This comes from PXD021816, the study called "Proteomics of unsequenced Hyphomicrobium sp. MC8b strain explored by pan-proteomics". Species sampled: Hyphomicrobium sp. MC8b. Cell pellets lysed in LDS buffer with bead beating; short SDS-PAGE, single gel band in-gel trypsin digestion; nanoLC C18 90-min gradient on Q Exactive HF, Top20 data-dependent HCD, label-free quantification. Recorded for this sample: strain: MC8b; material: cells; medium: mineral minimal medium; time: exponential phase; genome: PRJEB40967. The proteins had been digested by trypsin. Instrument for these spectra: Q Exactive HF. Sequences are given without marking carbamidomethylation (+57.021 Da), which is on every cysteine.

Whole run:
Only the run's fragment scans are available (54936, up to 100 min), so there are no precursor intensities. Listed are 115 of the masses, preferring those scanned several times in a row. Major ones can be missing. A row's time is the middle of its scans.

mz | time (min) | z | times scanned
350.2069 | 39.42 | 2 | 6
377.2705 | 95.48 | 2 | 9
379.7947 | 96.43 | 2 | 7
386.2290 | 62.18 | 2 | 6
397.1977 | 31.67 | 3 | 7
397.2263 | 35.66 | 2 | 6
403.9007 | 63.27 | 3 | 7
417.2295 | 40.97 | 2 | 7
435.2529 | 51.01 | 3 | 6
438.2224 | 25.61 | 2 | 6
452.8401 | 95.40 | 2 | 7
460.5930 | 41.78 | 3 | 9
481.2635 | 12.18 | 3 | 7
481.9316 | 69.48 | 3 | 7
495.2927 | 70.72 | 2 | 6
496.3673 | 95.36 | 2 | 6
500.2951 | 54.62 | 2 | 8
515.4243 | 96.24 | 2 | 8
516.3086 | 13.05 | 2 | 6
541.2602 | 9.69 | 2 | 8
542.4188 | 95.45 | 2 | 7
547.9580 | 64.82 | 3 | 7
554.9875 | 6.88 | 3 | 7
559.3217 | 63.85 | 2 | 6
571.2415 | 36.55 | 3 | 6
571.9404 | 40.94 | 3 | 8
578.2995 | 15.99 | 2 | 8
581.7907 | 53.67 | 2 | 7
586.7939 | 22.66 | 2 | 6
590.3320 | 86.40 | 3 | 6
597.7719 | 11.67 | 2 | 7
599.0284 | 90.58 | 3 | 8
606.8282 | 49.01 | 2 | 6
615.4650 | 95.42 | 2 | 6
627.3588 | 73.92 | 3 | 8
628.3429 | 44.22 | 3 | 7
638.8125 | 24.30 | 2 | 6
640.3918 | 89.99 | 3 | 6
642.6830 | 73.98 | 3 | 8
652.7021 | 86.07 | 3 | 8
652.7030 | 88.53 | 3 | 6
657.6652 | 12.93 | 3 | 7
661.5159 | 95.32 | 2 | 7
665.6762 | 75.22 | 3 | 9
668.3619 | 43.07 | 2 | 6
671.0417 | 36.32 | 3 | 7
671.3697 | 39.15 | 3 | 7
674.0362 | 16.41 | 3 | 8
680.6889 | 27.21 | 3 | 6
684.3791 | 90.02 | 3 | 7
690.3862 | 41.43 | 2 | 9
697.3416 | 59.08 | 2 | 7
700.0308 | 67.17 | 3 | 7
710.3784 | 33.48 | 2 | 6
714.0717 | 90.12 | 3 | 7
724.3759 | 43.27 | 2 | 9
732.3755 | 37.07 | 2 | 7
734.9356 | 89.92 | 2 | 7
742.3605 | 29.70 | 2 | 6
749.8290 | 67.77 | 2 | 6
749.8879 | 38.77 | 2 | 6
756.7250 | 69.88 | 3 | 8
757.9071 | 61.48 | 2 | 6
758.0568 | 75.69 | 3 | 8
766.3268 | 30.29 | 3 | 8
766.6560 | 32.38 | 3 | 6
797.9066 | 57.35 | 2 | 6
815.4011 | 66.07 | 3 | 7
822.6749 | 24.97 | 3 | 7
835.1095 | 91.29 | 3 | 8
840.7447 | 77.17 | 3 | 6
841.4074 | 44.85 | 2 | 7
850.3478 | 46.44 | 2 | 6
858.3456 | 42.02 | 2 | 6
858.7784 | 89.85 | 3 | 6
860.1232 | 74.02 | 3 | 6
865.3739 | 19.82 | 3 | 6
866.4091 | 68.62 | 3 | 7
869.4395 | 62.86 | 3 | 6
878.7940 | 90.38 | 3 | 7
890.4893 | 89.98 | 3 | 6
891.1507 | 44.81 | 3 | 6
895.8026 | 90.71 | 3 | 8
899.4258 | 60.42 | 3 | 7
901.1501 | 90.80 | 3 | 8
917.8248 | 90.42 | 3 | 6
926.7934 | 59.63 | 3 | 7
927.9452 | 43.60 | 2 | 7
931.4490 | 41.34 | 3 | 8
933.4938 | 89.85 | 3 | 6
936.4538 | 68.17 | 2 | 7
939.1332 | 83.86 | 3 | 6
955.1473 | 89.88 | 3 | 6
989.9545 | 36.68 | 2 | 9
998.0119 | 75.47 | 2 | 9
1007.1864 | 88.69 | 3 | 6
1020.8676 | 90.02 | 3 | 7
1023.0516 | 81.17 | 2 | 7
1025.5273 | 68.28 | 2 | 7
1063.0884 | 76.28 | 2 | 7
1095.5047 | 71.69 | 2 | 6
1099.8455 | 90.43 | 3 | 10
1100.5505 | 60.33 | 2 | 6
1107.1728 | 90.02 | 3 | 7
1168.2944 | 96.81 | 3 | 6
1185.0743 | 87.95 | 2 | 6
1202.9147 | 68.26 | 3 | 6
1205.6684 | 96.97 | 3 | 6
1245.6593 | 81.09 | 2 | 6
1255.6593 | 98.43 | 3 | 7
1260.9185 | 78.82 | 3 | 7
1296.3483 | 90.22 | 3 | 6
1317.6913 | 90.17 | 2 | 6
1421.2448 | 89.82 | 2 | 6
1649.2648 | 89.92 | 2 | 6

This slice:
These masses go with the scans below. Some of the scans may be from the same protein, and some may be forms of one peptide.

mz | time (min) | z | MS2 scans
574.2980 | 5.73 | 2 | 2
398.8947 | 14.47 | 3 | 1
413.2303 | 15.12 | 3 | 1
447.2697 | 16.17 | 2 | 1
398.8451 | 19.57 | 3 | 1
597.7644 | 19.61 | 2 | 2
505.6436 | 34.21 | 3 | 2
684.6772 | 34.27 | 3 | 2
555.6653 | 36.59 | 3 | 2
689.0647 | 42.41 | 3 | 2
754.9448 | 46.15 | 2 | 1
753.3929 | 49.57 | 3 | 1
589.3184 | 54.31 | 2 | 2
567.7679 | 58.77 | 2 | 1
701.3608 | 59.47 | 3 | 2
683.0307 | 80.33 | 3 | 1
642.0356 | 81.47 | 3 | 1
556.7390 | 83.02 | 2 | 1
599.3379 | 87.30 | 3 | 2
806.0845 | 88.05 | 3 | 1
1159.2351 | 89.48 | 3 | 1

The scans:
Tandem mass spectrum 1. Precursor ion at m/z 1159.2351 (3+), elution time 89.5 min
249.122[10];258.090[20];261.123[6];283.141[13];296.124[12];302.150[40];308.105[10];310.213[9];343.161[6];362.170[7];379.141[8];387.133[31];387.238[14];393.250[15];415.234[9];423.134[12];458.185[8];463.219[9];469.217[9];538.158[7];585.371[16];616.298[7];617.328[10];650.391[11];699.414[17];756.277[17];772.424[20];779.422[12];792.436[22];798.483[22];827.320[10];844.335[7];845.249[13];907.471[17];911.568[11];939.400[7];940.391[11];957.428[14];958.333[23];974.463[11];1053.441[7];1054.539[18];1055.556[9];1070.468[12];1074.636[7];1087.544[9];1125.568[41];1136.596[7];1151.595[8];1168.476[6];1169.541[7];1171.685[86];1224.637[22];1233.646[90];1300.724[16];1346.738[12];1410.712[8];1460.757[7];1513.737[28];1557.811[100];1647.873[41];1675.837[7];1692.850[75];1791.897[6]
Interpreted peaks: [(650.391, "y6"), (779.422, "y7"), (907.471, "y8"), (1136.596, "y11"), (1233.646, "y12"), (617.328, "y12^2"), (1346.738, "y13"), (1647.873, "y16"), (1054.539, "y20^2"), (308.105, "b2"), (423.134, "b3"), (845.249, "b6"), (958.333, "b7"), (1168.476, "b9"), (302.150, "internal PGF"), (310.213, "internal PIV"), (362.170, "internal FVD"), (415.234, "internal PGFL"), (463.219, "internal TFVD"), (538.158, "internal DCFD")]
Match: FCDCFDIPIVTFVDVPGFLPGTAQEYGGLIK
Match confidence: 90%

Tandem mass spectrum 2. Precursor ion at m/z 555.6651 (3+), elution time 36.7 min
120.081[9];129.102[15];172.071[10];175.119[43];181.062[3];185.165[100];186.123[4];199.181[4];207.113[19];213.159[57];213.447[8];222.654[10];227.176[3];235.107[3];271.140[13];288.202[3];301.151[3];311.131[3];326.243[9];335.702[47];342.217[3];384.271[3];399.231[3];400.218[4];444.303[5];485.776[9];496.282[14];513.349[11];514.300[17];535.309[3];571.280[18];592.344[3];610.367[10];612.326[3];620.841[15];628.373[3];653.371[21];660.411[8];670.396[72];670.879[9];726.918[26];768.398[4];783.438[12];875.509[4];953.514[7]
Interpreted peaks: [(175.119, "y1"), (444.303, "y3"), (222.654, "y3^2"), (670.396, "y5"), (335.702, "y5^2"), (485.776, "y8^2"), (535.309, "y9^2"), (620.841, "y11^2"), (726.918, "y13^2"), (213.159, "b2"), (326.243, "b3"), (653.371, "y5-17"), (768.398, "y6-17"), (953.514, "y8-17"), (612.326, "y11-17^2"), (185.165, "a2"), (172.071, "internal GN"), (186.123, "internal GK"), (199.181, "internal IL-28"), (227.176, "internal IL"), (271.140, "internal VGN"), (301.151, "internal GKD"), (399.231, "internal EIR"), (400.218, "internal VGKD")]
Match: VILVGNVGKDPEIRR
Match confidence: 99%
From: Single-stranded DNA-binding protein (SAMN04488557_1131, A0A1I7N2Q4, Hyphomicrobium facile)

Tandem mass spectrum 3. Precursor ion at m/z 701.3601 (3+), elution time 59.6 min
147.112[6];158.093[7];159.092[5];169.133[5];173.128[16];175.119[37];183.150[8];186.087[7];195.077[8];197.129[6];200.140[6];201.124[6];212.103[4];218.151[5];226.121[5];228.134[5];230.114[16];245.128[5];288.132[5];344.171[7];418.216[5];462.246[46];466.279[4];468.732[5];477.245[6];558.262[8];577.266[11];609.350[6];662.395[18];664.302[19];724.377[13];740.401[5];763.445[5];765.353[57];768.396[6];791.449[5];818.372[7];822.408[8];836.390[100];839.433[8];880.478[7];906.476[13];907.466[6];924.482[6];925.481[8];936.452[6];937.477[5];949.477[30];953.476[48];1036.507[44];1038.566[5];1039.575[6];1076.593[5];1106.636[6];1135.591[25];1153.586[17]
Interpreted peaks: [(175.119, "y1"), (462.246, "y3"), (577.266, "y4"), (664.302, "y5"), (765.353, "y6"), (836.390, "y7"), (949.477, "y8"), (1036.507, "y9"), (724.377, "y13^2"), (230.114, "b2"), (558.262, "b5"), (768.396, "b7"), (839.433, "b8"), (953.476, "b9"), (477.245, "b9^2"), (1153.586, "b11"), (158.093, "y1-17"), (344.171, "y2-17"), (818.372, "y7-18"), (212.103, "b2-18"), (822.408, "b8-17"), (936.452, "b9-17"), (468.732, "b9-17^2"), (1135.591, "b11-18"), (740.401, "a7"), (925.481, "a9"), (173.128, "internal LS-28"), (186.087, "internal AN"), (200.140, "internal NL-28"), (201.124, "internal LS"), (228.134, "internal NL"), (288.132, "internal TW"), (159.092, "imm W")]
Match: TQDGRPIANLSIATSDTWR
Match confidence: 99%
From: Single-stranded DNA-binding protein (SAMN04488557_1131, A0A1I7N2Q4, Hyphomicrobium facile)

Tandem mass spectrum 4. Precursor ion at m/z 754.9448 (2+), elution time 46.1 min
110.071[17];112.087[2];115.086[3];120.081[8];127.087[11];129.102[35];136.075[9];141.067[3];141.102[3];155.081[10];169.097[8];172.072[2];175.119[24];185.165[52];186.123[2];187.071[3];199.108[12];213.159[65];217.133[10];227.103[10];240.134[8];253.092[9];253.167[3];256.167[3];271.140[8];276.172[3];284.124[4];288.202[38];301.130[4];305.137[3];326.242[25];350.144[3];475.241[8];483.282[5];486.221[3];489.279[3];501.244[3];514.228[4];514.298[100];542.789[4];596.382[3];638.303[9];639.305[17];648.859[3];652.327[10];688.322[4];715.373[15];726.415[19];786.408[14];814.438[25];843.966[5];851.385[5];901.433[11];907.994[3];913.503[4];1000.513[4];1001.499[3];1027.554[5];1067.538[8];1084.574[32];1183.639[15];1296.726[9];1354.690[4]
Against scan 2, the neutral mass is about 156.10 Da lighter. The peaks in common include that scan's b2, b3 and y1. Moved by the same mass, divided by the ion's charge: scan 2's y3 to 288.202 (y2 here), y5 to 514.298 (y4 here), y11^2 to 542.789 (y10^2 here), y13^2 to 648.859 (y12^2 here).
Interpreted peaks: [(175.119, "y1"), (288.202, "y2"), (514.298, "y4"), (814.438, "y7"), (913.503, "y8"), (1027.554, "y9"), (1084.574, "y10"), (542.789, "y10^2"), (1183.639, "y11"), (1296.726, "y12"), (648.859, "y12^2"), (213.159, "b2"), (326.242, "b3"), (596.382, "b6"), (1067.538, "y10-17"), (185.165, "a2"), (172.072, "internal GN"), (186.123, "internal GK"), (199.108, "internal PE-28"), (227.103, "internal PE"), (271.140, "internal VGN"), (112.087, "imm R-17")]
Match: VILVGNVGKDPEIR
Match confidence: 99%
From: Single-stranded DNA-binding protein (SAMN04488557_1131, A0A1I7N2Q4, Hyphomicrobium facile)

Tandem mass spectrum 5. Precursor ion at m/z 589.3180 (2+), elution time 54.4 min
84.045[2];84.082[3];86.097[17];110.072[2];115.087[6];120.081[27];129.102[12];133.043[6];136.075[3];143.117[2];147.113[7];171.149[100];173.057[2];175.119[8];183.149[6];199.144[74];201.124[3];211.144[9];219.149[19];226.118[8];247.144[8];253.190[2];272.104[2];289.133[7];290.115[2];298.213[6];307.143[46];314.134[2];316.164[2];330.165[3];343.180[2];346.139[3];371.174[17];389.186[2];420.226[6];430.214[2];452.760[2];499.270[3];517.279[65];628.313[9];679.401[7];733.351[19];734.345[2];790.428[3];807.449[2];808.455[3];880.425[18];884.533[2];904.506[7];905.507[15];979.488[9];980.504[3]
Interpreted peaks: [(147.113, "y1"), (307.143, "y2"), (420.226, "y3"), (517.279, "y4"), (733.351, "y6"), (880.425, "y7"), (979.488, "y8"), (199.144, "b2"), (298.213, "b3"), (129.102, "y1-18"), (289.133, "y2-18"), (290.115, "y2-17"), (499.270, "y4-18"), (628.313, "y5-18"), (171.149, "a2"), (183.149, "internal PL-28"), (211.144, "internal PL"), (219.149, "internal VF-28"), (247.144, "internal VF"), (314.134, "internal SEP"), (371.174, "internal PLC"), (84.045, "imm E-18"), (84.082, "imm K-17"), (86.097, "imm L/I"), (120.081, "imm F"), (133.043, "imm C(cam)")]
Match: VVVFSEPLCK
Match confidence: 99%
From: Single-stranded DNA-binding protein (SAMN04488557_1131, A0A1I7N2Q4, Hyphomicrobium facile)

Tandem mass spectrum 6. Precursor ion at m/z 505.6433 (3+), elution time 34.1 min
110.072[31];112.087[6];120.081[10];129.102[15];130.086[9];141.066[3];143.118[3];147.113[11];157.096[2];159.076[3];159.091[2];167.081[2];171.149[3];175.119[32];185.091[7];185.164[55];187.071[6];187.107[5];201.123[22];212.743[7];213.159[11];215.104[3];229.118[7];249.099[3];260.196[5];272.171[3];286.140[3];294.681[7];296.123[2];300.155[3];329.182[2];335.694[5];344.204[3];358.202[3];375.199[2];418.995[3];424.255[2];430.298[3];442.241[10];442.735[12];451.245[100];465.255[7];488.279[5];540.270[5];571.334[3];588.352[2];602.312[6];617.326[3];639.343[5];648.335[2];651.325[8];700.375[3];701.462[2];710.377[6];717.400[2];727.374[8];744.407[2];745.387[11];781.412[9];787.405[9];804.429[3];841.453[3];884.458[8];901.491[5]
Interpreted peaks: [(147.113, "y1"), (260.196, "y2"), (430.298, "y4"), (701.462, "y7"), (465.255, "b4"), (602.312, "b5"), (358.202, "b6^2"), (901.491, "b8"), (451.245, "b8^2"), (129.102, "y1-18"), (130.086, "y1-17"), (884.458, "b8-17"), (442.241, "b8-18^2"), (442.735, "b8-17^2"), (329.182, "internal SALG"), (110.072, "imm H")]
Match: KAQHHLVSALGILK
Match confidence: 99%
From: Glycosyltransferase involved in cell wall bisynthesis (SAMN04488557_0266, A0A1I7MU90, Hyphomicrobium facile)

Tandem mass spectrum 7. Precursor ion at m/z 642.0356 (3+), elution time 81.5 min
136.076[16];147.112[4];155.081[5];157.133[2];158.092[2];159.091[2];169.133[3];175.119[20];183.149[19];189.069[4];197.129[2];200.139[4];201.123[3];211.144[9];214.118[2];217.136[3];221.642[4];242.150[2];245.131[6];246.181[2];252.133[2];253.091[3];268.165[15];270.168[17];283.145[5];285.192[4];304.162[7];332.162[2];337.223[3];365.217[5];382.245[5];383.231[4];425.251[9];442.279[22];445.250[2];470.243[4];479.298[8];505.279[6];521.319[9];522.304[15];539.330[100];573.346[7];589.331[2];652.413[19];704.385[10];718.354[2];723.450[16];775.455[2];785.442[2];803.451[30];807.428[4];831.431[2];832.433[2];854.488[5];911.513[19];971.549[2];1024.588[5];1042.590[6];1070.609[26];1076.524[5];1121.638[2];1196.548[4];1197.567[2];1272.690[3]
Interpreted peaks: [(175.119, "y1"), (442.279, "y4"), (221.642, "y4^2"), (539.330, "y5"), (270.168, "y5^2"), (652.413, "y6"), (723.450, "y7"), (854.488, "y8"), (911.513, "y9"), (1024.588, "y10"), (573.346, "b5"), (704.385, "b6"), (803.451, "b7"), (1070.609, "b10"), (1272.690, "b12"), (158.092, "y1-17"), (425.251, "y4-17"), (522.304, "y5-17"), (785.442, "b7-18"), (775.455, "a7"), (155.081, "internal PG"), (169.133, "internal VP-28"), (183.149, "internal PL-28"), (189.069, "internal GM"), (197.129, "internal VP"), (201.123, "internal SL"), (211.144, "internal PL"), (217.136, "internal LM-28"), (245.131, "internal LM"), (252.133, "internal PPG"), (268.165, "internal PLG"), (332.162, "internal SLM"), (365.217, "internal IPPG"), (445.250, "internal SLMI"), (470.243, "internal PLGMA")]
Match: KSLMIMVPLGMAIPPGLR
Match confidence: 99%
From: Invasion associated locus B family protein (HYPDE_30173, N0B2G8, Hyphomicrobium denitrificans)

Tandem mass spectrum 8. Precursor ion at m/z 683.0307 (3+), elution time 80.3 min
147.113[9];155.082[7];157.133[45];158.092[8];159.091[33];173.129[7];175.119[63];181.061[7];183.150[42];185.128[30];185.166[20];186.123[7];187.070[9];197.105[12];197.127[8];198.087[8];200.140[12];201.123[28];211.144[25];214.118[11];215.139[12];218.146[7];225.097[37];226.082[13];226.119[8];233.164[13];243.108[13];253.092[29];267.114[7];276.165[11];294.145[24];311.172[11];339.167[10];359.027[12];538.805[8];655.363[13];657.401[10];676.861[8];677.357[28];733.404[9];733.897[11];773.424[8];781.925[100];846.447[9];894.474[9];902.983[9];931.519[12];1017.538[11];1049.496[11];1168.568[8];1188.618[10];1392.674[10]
Interpreted peaks: [(175.119, "y1"), (538.805, "y8^2"), (676.861, "y10^2"), (733.404, "y11^2"), (781.925, "y12^2"), (846.447, "y13^2"), (902.983, "y14^2"), (243.108, "b2"), (158.092, "y1-17"), (655.363, "y5-17"), (931.519, "y7-17"), (1188.618, "y9-17"), (773.424, "y12-17^2"), (894.474, "y14-17^2"), (225.097, "b2-18"), (226.082, "b2-17"), (339.167, "b3-17"), (677.357, "prec-17^3"), (183.150, "internal PL-28"), (211.144, "internal PL")]
Match: QNLEPLFEQYINNLRR
Match confidence: 90%
From: Keratin, type II cytoskeletal 6B (KRT6B, P04259, Homo sapiens) (or a close relative), a common contaminant

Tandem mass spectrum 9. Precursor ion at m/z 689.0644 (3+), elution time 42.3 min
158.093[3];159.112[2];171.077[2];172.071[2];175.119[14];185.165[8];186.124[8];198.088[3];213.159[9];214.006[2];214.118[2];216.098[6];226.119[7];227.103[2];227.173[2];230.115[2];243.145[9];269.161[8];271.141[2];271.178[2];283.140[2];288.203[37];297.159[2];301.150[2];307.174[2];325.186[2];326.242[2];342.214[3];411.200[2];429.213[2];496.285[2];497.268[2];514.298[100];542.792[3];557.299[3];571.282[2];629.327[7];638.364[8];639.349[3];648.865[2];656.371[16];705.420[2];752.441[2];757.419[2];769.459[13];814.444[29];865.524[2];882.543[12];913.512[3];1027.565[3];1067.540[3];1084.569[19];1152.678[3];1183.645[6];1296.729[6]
Relative to scan 4, the neutral mass is about 556.30 Da heavier. Shared peaks include scan 4's y7, y8, y9, y10, y10^2, y11, y12 and y12^2. Moved by the same mass: scan 4's b2 to 769.459 (b8 here), b3 to 882.543 (b9 here), b6 to 1152.678 (b12 here).
Interpreted peaks: [(175.119, "y1"), (288.203, "y2"), (514.298, "y4"), (629.327, "y5"), (757.419, "y6"), (814.444, "y7"), (913.512, "y8"), (1027.565, "y9"), (1084.569, "y10"), (542.792, "y10^2"), (1183.645, "y11"), (1296.729, "y12"), (648.865, "y12^2"), (705.420, "y13^2"), (216.098, "b3"), (429.213, "b5"), (557.299, "b6"), (656.371, "b7"), (769.459, "b8"), (882.543, "b9"), (1152.678, "b12"), (158.093, "y1-17"), (271.178, "y2-17"), (496.285, "y4-18"), (497.268, "y4-17"), (1067.540, "y10-17"), (198.088, "b3-18"), (297.159, "b4-18"), (411.200, "b5-18"), (638.364, "b7-18"), (639.349, "b7-17"), (752.441, "b8-17"), (865.524, "b9-17"), (172.071, "internal GN"), (185.165, "internal VI-28"), (186.124, "internal GK"), (213.159, "internal VI"), (214.118, "internal VN"), (227.103, "internal PE"), (227.173, "internal IL"), (243.145, "internal NK"), (271.141, "internal VGN"), (283.140, "internal SVN-18"), (301.150, "internal SVN"), (326.242, "internal VIL"), (342.214, "internal VNK")]
Match: AGSVNKVILVGNVGKDPEIR
Match confidence: 99%
From: Single-stranded DNA-binding protein (SAMN04488557_1131, A0A1I7N2Q4, Hyphomicrobium facile)

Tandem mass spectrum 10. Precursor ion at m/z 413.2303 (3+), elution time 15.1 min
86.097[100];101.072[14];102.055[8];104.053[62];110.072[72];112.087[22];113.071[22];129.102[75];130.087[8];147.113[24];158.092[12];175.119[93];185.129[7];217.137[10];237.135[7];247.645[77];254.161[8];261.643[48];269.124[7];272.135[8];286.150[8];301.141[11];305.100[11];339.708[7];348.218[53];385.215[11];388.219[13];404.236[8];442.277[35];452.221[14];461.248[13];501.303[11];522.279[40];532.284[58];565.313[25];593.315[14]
Interpreted peaks: [(175.119, "y1"), (461.248, "y4"), (532.284, "y5"), (272.135, "b2"), (522.279, "b4"), (261.643, "b4^2"), (593.315, "b5"), (158.092, "y1-17"), (286.150, "y2-17"), (185.129, "internal AI"), (86.097, "imm L/I"), (101.072, "imm Q"), (110.072, "imm H"), (112.087, "imm R-17")]
Match: DRIHAIASAQR
Match confidence: 99%
From: histidine kinase (HYPDE_37058, N0B7U8, Hyphomicrobium denitrificans)

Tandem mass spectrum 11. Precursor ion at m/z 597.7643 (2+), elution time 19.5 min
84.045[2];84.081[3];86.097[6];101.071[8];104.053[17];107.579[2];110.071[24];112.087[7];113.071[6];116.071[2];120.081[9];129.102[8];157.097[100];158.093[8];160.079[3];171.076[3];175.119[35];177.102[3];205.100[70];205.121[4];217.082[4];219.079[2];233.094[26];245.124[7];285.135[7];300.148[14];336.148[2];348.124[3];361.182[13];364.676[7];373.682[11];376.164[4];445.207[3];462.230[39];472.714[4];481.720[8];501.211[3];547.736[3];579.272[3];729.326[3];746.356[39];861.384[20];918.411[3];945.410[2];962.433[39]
Interpreted peaks: [(175.119, "y1"), (361.182, "y3"), (462.230, "y4"), (300.148, "y5^2"), (746.356, "y6"), (373.682, "y6^2"), (861.384, "y7"), (962.433, "y8"), (481.720, "y8^2"), (233.094, "b2"), (158.093, "y1-17"), (445.207, "y4-17"), (729.326, "y6-17"), (364.676, "y6-18^2"), (945.410, "y8-17"), (472.714, "y8-18^2"), (205.100, "a2"), (217.082, "internal TD"), (285.135, "internal FH"), (348.124, "internal MTD"), (501.211, "internal TDFH"), (84.045, "imm E-18"), (104.053, "imm M"), (110.071, "imm H"), (112.087, "imm R-17"), (120.081, "imm F")]
Match: TMTDFHTGER
Match confidence: 99%

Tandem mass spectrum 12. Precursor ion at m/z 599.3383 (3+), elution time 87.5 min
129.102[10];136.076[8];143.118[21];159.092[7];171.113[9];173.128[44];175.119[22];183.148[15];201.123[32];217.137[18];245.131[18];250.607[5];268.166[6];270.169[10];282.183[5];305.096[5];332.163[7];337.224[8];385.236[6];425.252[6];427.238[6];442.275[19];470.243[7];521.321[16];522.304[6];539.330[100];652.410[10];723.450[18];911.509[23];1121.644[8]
Compared with scan 7, this peptide measures about 128.09 Da lighter. The peaks in common include that scan's y1, y4, y5, y5^2, y6, y7 and y9.
Interpreted peaks: [(175.119, "y1"), (442.275, "y4"), (539.330, "y5"), (270.169, "y5^2"), (652.410, "y6"), (723.450, "y7"), (911.509, "y9"), (1121.644, "y11"), (201.123, "b2"), (332.163, "b3"), (425.252, "y4-17"), (522.304, "y5-17"), (427.238, "b4-18"), (173.128, "a2"), (143.118, "internal LG-28"), (171.113, "internal LG"), (217.137, "internal LM-28"), (245.131, "internal LM"), (268.166, "internal PLG"), (282.183, "internal AIP"), (470.243, "internal PLGMA")]
Match: SLMIMVPLGMAIPPGLR
Match confidence: 99%
From: Invasion associated locus B family protein (HYPDE_30173, N0B2G8, Hyphomicrobium denitrificans)

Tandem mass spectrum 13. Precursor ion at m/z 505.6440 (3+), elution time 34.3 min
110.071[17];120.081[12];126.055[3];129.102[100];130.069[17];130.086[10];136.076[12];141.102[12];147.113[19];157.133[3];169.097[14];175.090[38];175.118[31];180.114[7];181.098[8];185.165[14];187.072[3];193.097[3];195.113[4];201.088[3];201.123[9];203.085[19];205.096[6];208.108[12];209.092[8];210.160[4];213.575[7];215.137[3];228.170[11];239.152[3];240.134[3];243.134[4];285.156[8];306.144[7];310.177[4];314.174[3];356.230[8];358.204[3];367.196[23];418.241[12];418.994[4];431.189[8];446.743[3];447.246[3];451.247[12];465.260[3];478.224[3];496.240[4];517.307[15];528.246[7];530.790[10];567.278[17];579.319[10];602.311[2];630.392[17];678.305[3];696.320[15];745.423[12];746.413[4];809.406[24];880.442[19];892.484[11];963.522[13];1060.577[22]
Same precursor as scan 6 and at about the same time. Recurring here: that scan's b4, b5, b6^2, b8^2 and y1.
Interpreted peaks: [(147.113, "y1"), (465.260, "b4"), (602.311, "b5"), (358.204, "b6^2"), (451.247, "b8^2"), (129.102, "y1-18"), (130.086, "y1-17"), (447.246, "b4-18"), (110.071, "imm H")]
Match: KAQHHLVSALGILK
Match confidence: 90%
From: Glycosyltransferase involved in cell wall bisynthesis (SAMN04488557_0266, A0A1I7MU90, Hyphomicrobium facile)

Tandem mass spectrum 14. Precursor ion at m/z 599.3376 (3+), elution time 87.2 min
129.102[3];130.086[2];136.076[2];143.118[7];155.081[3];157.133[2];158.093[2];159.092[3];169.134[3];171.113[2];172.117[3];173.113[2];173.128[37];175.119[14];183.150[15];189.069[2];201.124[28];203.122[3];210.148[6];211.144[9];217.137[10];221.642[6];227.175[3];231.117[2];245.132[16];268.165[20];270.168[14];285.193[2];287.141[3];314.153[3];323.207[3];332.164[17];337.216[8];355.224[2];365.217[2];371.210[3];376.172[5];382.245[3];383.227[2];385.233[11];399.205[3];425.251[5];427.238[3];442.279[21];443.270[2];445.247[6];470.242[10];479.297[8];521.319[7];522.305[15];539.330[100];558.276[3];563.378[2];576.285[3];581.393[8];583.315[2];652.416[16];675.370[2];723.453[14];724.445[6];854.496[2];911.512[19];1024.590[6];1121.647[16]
Same precursor as scan 12 and at about the same time. Recurring here: scan 12's y1, y4, y5, y5^2, y6, y7, y9 and y11.
Interpreted peaks: [(175.119, "y1"), (173.113, "y3^2"), (442.279, "y4"), (221.642, "y4^2"), (539.330, "y5"), (270.168, "y5^2"), (652.416, "y6"), (723.453, "y7"), (854.496, "y8"), (911.512, "y9"), (1024.590, "y10"), (1121.647, "y11"), (201.124, "b2"), (332.164, "b3"), (445.247, "b4"), (576.285, "b5"), (158.093, "y1-17"), (425.251, "y4-17"), (522.305, "y5-17"), (314.153, "b3-18"), (427.238, "b4-18"), (558.276, "b5-18"), (173.128, "a2"), (143.118, "internal LG-28"), (155.081, "internal PG"), (171.113, "internal LG"), (183.150, "internal PL-28"), (189.069, "internal GM"), (203.122, "internal MV-28"), (211.144, "internal PL"), (217.137, "internal LM-28"), (231.117, "internal MV"), (245.132, "internal LM"), (268.165, "internal PLG"), (365.217, "internal IPPG"), (376.172, "internal MIM"), (399.205, "internal PLGM"), (470.242, "internal PLGMA")]
Match: SLMIMVPLGMAIPPGLR
Match confidence: 99%
From: Invasion associated locus B family protein (HYPDE_30173, N0B2G8, Hyphomicrobium denitrificans)

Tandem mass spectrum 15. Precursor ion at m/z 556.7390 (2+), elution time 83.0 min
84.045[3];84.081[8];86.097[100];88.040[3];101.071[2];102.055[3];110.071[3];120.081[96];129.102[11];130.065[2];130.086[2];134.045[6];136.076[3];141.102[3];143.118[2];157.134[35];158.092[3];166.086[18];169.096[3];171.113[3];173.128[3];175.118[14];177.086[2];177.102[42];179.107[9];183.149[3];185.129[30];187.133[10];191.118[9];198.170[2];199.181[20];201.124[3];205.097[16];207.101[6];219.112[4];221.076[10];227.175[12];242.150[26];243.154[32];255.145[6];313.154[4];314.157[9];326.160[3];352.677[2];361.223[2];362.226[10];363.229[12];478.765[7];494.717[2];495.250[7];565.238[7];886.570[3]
Interpreted peaks: -
Match: not identified

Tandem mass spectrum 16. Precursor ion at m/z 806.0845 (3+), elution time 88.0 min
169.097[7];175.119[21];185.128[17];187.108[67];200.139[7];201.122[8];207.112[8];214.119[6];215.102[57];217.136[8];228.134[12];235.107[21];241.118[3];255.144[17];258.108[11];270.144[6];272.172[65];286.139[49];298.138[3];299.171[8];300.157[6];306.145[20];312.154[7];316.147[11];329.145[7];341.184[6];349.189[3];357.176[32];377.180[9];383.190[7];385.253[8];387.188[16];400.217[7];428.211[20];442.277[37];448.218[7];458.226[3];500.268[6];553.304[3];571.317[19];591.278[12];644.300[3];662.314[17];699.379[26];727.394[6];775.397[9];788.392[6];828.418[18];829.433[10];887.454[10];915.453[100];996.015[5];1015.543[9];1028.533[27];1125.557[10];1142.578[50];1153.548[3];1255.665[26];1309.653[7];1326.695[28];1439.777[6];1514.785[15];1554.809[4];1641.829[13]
Interpreted peaks: [(175.119, "y1"), (272.172, "y2"), (385.253, "y3"), (442.277, "y4"), (571.317, "y5"), (699.379, "y6"), (828.418, "y7"), (915.453, "y8"), (458.226, "y8^2"), (1028.533, "y9"), (1142.578, "y10"), (1255.665, "y11"), (1326.695, "y12"), (1439.777, "y13"), (1554.809, "y14"), (1641.829, "y15"), (300.157, "b3"), (662.314, "b7"), (775.397, "b8"), (255.144, "y2-17"), (553.304, "y5-18"), (341.184, "y6-18^2"), (1125.557, "y10-17"), (1309.653, "y12-17"), (644.300, "b7-18"), (201.122, "a2"), (185.128, "internal IA"), (200.139, "internal LN-28"), (207.112, "internal AY-28"), (214.119, "internal AAA"), (228.134, "internal LN"), (235.107, "internal AY"), (258.108, "internal EQ"), (299.171, "internal ALN"), (306.145, "internal AAY"), (377.180, "internal AAAY"), (387.188, "internal SDIA"), (428.211, "internal QEGL")]
Match: DIAAAYGISDIALNISEQEGLPR
Match confidence: 99%
From: Glycosyltransferase involved in cell wall bisynthesis (SAMN04488557_0266, A0A1I7MU90, Hyphomicrobium facile)

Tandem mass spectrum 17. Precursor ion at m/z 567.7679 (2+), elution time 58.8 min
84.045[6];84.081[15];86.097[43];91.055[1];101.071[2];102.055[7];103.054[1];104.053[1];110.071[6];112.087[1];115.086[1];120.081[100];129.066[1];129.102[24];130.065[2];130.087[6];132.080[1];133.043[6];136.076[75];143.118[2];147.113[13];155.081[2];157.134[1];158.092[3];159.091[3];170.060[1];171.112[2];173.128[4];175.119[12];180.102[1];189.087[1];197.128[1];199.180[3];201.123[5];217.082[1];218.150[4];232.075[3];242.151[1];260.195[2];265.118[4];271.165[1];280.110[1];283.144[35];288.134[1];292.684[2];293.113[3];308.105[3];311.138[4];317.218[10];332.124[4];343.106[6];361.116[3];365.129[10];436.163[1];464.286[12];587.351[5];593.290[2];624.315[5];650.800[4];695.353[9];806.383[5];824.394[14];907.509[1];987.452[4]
Interpreted peaks: [(147.113, "y1"), (260.195, "y2"), (317.218, "y3"), (464.286, "y4"), (624.315, "y5"), (695.353, "y6"), (824.394, "y7"), (987.452, "y8"), (311.138, "b2"), (129.102, "y1-18"), (130.087, "y1-17"), (806.383, "y7-18"), (283.144, "a2"), (143.118, "internal GL-28"), (171.112, "internal GL"), (232.075, "internal AC"), (265.118, "internal YE-28"), (280.110, "internal CF-28"), (293.113, "internal YE"), (308.105, "internal CF"), (343.106, "internal EAC-18"), (361.116, "internal EAC"), (365.129, "internal CFG"), (436.163, "internal ACFG"), (84.045, "imm E-18"), (84.081, "imm K-17"), (86.097, "imm L/I"), (102.055, "imm E"), (120.081, "imm F"), (133.043, "imm C(cam)"), (136.076, "imm Y")]
Match: FYEACFGLK
Match confidence: 99%
From: Aldoketomutase (SAMN04488557_3360, A0A1I7NT28, Hyphomicrobium facile)

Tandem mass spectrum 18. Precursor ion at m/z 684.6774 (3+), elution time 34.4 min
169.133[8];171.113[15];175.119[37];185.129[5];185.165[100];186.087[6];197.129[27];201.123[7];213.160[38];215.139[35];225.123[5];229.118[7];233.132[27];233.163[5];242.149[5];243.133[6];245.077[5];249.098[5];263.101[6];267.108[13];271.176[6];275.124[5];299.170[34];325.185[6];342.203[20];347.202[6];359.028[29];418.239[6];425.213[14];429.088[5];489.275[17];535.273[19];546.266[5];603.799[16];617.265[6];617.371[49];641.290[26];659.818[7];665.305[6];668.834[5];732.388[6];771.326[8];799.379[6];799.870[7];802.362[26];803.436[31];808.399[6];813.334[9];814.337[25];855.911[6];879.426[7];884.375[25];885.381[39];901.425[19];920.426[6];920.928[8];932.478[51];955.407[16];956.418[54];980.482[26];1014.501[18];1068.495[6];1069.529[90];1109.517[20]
Interpreted peaks: -
Match: unassigned

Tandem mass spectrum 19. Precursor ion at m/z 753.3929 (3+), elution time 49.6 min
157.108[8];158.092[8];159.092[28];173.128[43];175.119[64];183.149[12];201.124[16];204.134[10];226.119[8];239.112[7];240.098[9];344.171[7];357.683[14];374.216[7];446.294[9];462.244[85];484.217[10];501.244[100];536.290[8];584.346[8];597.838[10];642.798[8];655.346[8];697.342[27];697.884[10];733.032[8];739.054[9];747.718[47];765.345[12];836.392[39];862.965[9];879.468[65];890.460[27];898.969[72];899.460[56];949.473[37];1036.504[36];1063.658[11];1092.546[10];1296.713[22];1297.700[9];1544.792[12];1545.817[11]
Against scan 3, this peptide measures about 156.10 Da heavier. Recurring here: scan 3's y1, y3, y6, y7, y8 and y9.
Interpreted peaks: [(175.119, "y1"), (462.244, "y3"), (765.345, "y6"), (836.392, "y7"), (949.473, "y8"), (1036.504, "y9"), (1544.792, "y14"), (879.468, "y16^2"), (501.244, "b4"), (357.683, "b6^2"), (655.346, "b12^2"), (898.969, "b17^2"), (157.108, "y1-18"), (158.092, "y1-17"), (344.171, "y2-17"), (484.217, "b4-17"), (697.342, "b6-17"), (1092.546, "b10-17"), (890.460, "b17-17^2"), (747.718, "prec-17^3"), (173.128, "internal LS-28"), (201.124, "internal LS"), (159.092, "imm W")]
Match: RTQDGRPIANLSIATSDTWR
Match confidence: 90%
From: Single-stranded DNA-binding protein (SAMN04488557_1131, A0A1I7N2Q4, Hyphomicrobium facile)

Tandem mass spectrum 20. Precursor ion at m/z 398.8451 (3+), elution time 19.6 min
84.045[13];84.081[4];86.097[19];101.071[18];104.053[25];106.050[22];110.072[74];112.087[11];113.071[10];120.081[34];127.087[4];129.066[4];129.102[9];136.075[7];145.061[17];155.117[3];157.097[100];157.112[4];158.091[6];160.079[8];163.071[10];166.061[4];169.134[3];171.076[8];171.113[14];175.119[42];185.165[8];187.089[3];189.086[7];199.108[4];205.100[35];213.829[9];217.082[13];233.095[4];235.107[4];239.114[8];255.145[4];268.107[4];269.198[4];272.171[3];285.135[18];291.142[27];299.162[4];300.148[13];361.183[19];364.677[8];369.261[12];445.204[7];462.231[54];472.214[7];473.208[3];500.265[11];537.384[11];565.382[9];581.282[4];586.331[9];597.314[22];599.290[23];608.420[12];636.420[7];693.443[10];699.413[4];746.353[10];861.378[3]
Same neutral mass as scan 11, at another charge and at about the same time. The peaks in common include scan 11's b2, y1, y3, y4, y5^2, y6 and y7.
Interpreted peaks: [(175.119, "y1"), (361.183, "y3"), (462.231, "y4"), (599.290, "y5"), (300.148, "y5^2"), (746.353, "y6"), (861.378, "y7"), (233.095, "b2"), (158.091, "y1-17"), (445.204, "y4-17"), (581.282, "y5-18"), (291.142, "y5-18^2"), (364.677, "y6-18^2"), (473.208, "y8-17^2"), (205.100, "a2"), (189.086, "internal TD-28"), (217.082, "internal TD"), (239.114, "internal HT"), (285.135, "internal FH"), (84.045, "imm E-18"), (104.053, "imm M"), (110.072, "imm H"), (112.087, "imm R-17"), (120.081, "imm F")]
Match: TMTDFHTGER
Match confidence: 99%

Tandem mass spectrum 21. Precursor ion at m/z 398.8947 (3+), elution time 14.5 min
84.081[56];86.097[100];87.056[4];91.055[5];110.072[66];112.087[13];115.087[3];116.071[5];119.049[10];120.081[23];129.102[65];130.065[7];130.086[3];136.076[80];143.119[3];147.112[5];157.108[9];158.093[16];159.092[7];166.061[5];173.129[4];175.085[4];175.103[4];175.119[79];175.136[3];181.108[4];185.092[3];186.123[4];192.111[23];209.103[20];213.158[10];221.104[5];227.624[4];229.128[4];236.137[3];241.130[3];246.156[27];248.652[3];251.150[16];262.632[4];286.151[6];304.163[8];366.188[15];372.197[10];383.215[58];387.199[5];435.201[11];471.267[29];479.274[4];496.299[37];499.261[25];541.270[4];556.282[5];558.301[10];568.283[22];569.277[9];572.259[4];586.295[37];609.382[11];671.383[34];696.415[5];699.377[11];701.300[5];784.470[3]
Interpreted peaks: [(175.119, "y1"), (246.156, "y2"), (383.215, "y3"), (192.111, "y3^2"), (496.299, "y4"), (248.652, "y4^2"), (609.382, "y5"), (696.415, "y6"), (286.151, "b2"), (499.261, "b4"), (586.295, "b5"), (699.377, "b6"), (157.108, "y1-18"), (158.093, "y1-17"), (229.128, "y2-17"), (366.188, "y3-17"), (479.274, "y4-17"), (241.130, "b4-18^2"), (568.283, "b5-18"), (372.197, "a3"), (471.267, "a4"), (558.301, "a5"), (671.383, "a6"), (181.108, "internal HA-28"), (209.103, "internal HA"), (251.150, "internal IH"), (86.097, "imm L/I"), (87.056, "imm N"), (110.072, "imm H"), (112.087, "imm R-17")]
Match: RENVSIIHAR
Match confidence: 99%
From: Glycosyltransferase involved in cell wall bisynthesis (SAMN04488557_0266, A0A1I7MU90, Hyphomicrobium facile)

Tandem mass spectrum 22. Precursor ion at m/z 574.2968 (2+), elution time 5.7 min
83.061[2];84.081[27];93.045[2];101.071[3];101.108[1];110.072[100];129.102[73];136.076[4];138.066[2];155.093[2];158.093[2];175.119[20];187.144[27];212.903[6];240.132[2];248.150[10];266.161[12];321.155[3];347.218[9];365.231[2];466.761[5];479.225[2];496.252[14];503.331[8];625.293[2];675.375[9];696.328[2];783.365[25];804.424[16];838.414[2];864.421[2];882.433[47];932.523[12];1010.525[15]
Interpreted peaks: [(175.119, "y1"), (496.252, "y4"), (625.293, "y5"), (696.328, "y6"), (783.365, "y7"), (882.433, "y8"), (1010.525, "y9"), (266.161, "b2"), (365.231, "b3"), (158.093, "y1-17"), (321.155, "y2-17"), (479.225, "y4-17"), (864.421, "y8-18"), (248.150, "b2-18"), (347.218, "b3-18"), (84.081, "imm K-17"), (101.108, "imm K"), (110.072, "imm H"), (136.076, "imm Y")]
Match: HKVSAT[Formyl]GTYR
Match confidence: 90%

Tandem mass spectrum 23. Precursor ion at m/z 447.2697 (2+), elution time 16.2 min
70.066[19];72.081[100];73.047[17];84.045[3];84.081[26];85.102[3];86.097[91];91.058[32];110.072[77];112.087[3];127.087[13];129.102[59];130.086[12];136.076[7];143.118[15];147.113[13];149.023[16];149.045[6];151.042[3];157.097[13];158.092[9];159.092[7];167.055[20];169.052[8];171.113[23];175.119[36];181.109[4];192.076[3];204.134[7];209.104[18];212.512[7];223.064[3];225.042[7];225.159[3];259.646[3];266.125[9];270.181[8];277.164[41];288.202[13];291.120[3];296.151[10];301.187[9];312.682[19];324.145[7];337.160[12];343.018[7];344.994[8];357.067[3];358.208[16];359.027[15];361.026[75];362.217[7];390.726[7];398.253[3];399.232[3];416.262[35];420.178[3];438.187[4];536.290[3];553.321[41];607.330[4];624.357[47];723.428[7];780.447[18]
Interpreted peaks: [(175.119, "y1"), (288.202, "y2"), (416.262, "y3"), (553.321, "y4"), (277.164, "y4^2"), (624.357, "y5"), (312.682, "y5^2"), (723.428, "y6"), (362.217, "y6^2"), (780.447, "y7"), (390.726, "y7^2"), (171.113, "b2"), (270.181, "b3"), (158.092, "y1-17"), (398.253, "y3-18"), (399.232, "y3-17"), (536.290, "y4-17"), (607.330, "y5-17"), (143.118, "a2"), (129.102, "internal GV-28"), (157.097, "internal GV"), (181.109, "internal AH-28"), (209.104, "internal AH"), (266.125, "internal HQ"), (337.160, "internal AHQ"), (72.081, "imm V"), (84.045, "imm Q-17"), (86.097, "imm L/I"), (110.072, "imm H"), (112.087, "imm R-17")]
Match: LGVAHQLR
Match confidence: 99%
From: Glycosyltransferase involved in cell wall bisynthesis (SAMN04488557_0266, A0A1I7MU90, Hyphomicrobium facile)

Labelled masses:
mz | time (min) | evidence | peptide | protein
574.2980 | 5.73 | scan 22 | HKVSAT[Formyl]GTYR | -
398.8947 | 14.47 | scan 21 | RENVSIIHAR | Glycosyltransferase involved in cell wall bisynthesis (A0A1I7MU90)
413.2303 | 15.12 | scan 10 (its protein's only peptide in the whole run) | DRIHAIASAQR | histidine kinase (N0B7U8) (rests on one peptide)
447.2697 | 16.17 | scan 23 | LGVAHQLR | Glycosyltransferase involved in cell wall bisynthesis (A0A1I7MU90)
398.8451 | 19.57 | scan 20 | TMTDFHTGER | -
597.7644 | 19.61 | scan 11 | TMTDFHTGER | -
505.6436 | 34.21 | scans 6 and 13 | KAQHHLVSALGILK | Glycosyltransferase involved in cell wall bisynthesis (A0A1I7MU90)
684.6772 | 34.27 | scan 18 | unknown | -
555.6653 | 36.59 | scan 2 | VILVGNVGKDPEIRR | Single-stranded DNA-binding protein (A0A1I7N2Q4)
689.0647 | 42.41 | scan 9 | AGSVNKVILVGNVGKDPEIR | Single-stranded DNA-binding protein (A0A1I7N2Q4)
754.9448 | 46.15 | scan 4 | VILVGNVGKDPEIR | Single-stranded DNA-binding protein (A0A1I7N2Q4)
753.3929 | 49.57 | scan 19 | RTQDGRPIANLSIATSDTWR | Single-stranded DNA-binding protein (A0A1I7N2Q4)
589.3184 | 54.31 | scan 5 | VVVFSEPLCK | Single-stranded DNA-binding protein (A0A1I7N2Q4)
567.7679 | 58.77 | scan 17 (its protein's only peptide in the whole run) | FYEACFGLK | Aldoketomutase (A0A1I7NT28) (rests on one peptide)
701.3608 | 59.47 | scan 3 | TQDGRPIANLSIATSDTWR | Single-stranded DNA-binding protein (A0A1I7N2Q4)
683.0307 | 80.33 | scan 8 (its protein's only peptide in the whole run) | QNLEPLFEQYINNLRR | KRT6B of Homo sapiens (or a close relative), a contaminant (rests on one peptide)
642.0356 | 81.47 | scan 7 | KSLMIMVPLGMAIPPGLR | Invasion associated locus B family protein (N0B2G8)
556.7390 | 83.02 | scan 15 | unknown | -
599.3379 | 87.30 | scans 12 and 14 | SLMIMVPLGMAIPPGLR | Invasion associated locus B family protein (N0B2G8)
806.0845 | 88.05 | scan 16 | DIAAAYGISDIALNISEQEGLPR | Glycosyltransferase involved in cell wall bisynthesis (A0A1I7MU90)
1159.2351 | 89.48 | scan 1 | FCDCFDIPIVTFVDVPGFLPGTAQEYGGLIK | -

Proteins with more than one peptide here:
- Scans 2, 3, 4, 5, 9 and 19: 6 peptides of Single-stranded DNA-binding protein (SAMN04488557_1131, A0A1I7N2Q4, Hyphomicrobium facile). These scans cover residues 2-41 and 57-66 of its 178 residues.
- Scans 6, 13, 16, 21 and 23: 4 peptides of Glycosyltransferase involved in cell wall bisynthesis (SAMN04488557_0266, A0A1I7MU90, Hyphomicrobium facile). These scans cover residues 83-92, 209-222, 253-260 and 267-289 of its 387 residues.
- Scans 7, 12 and 14: 2 peptides of Invasion associated locus B family protein (HYPDE_30173, N0B2G8, Hyphomicrobium denitrificans). These scans cover residues 125-142 of its 292 residues.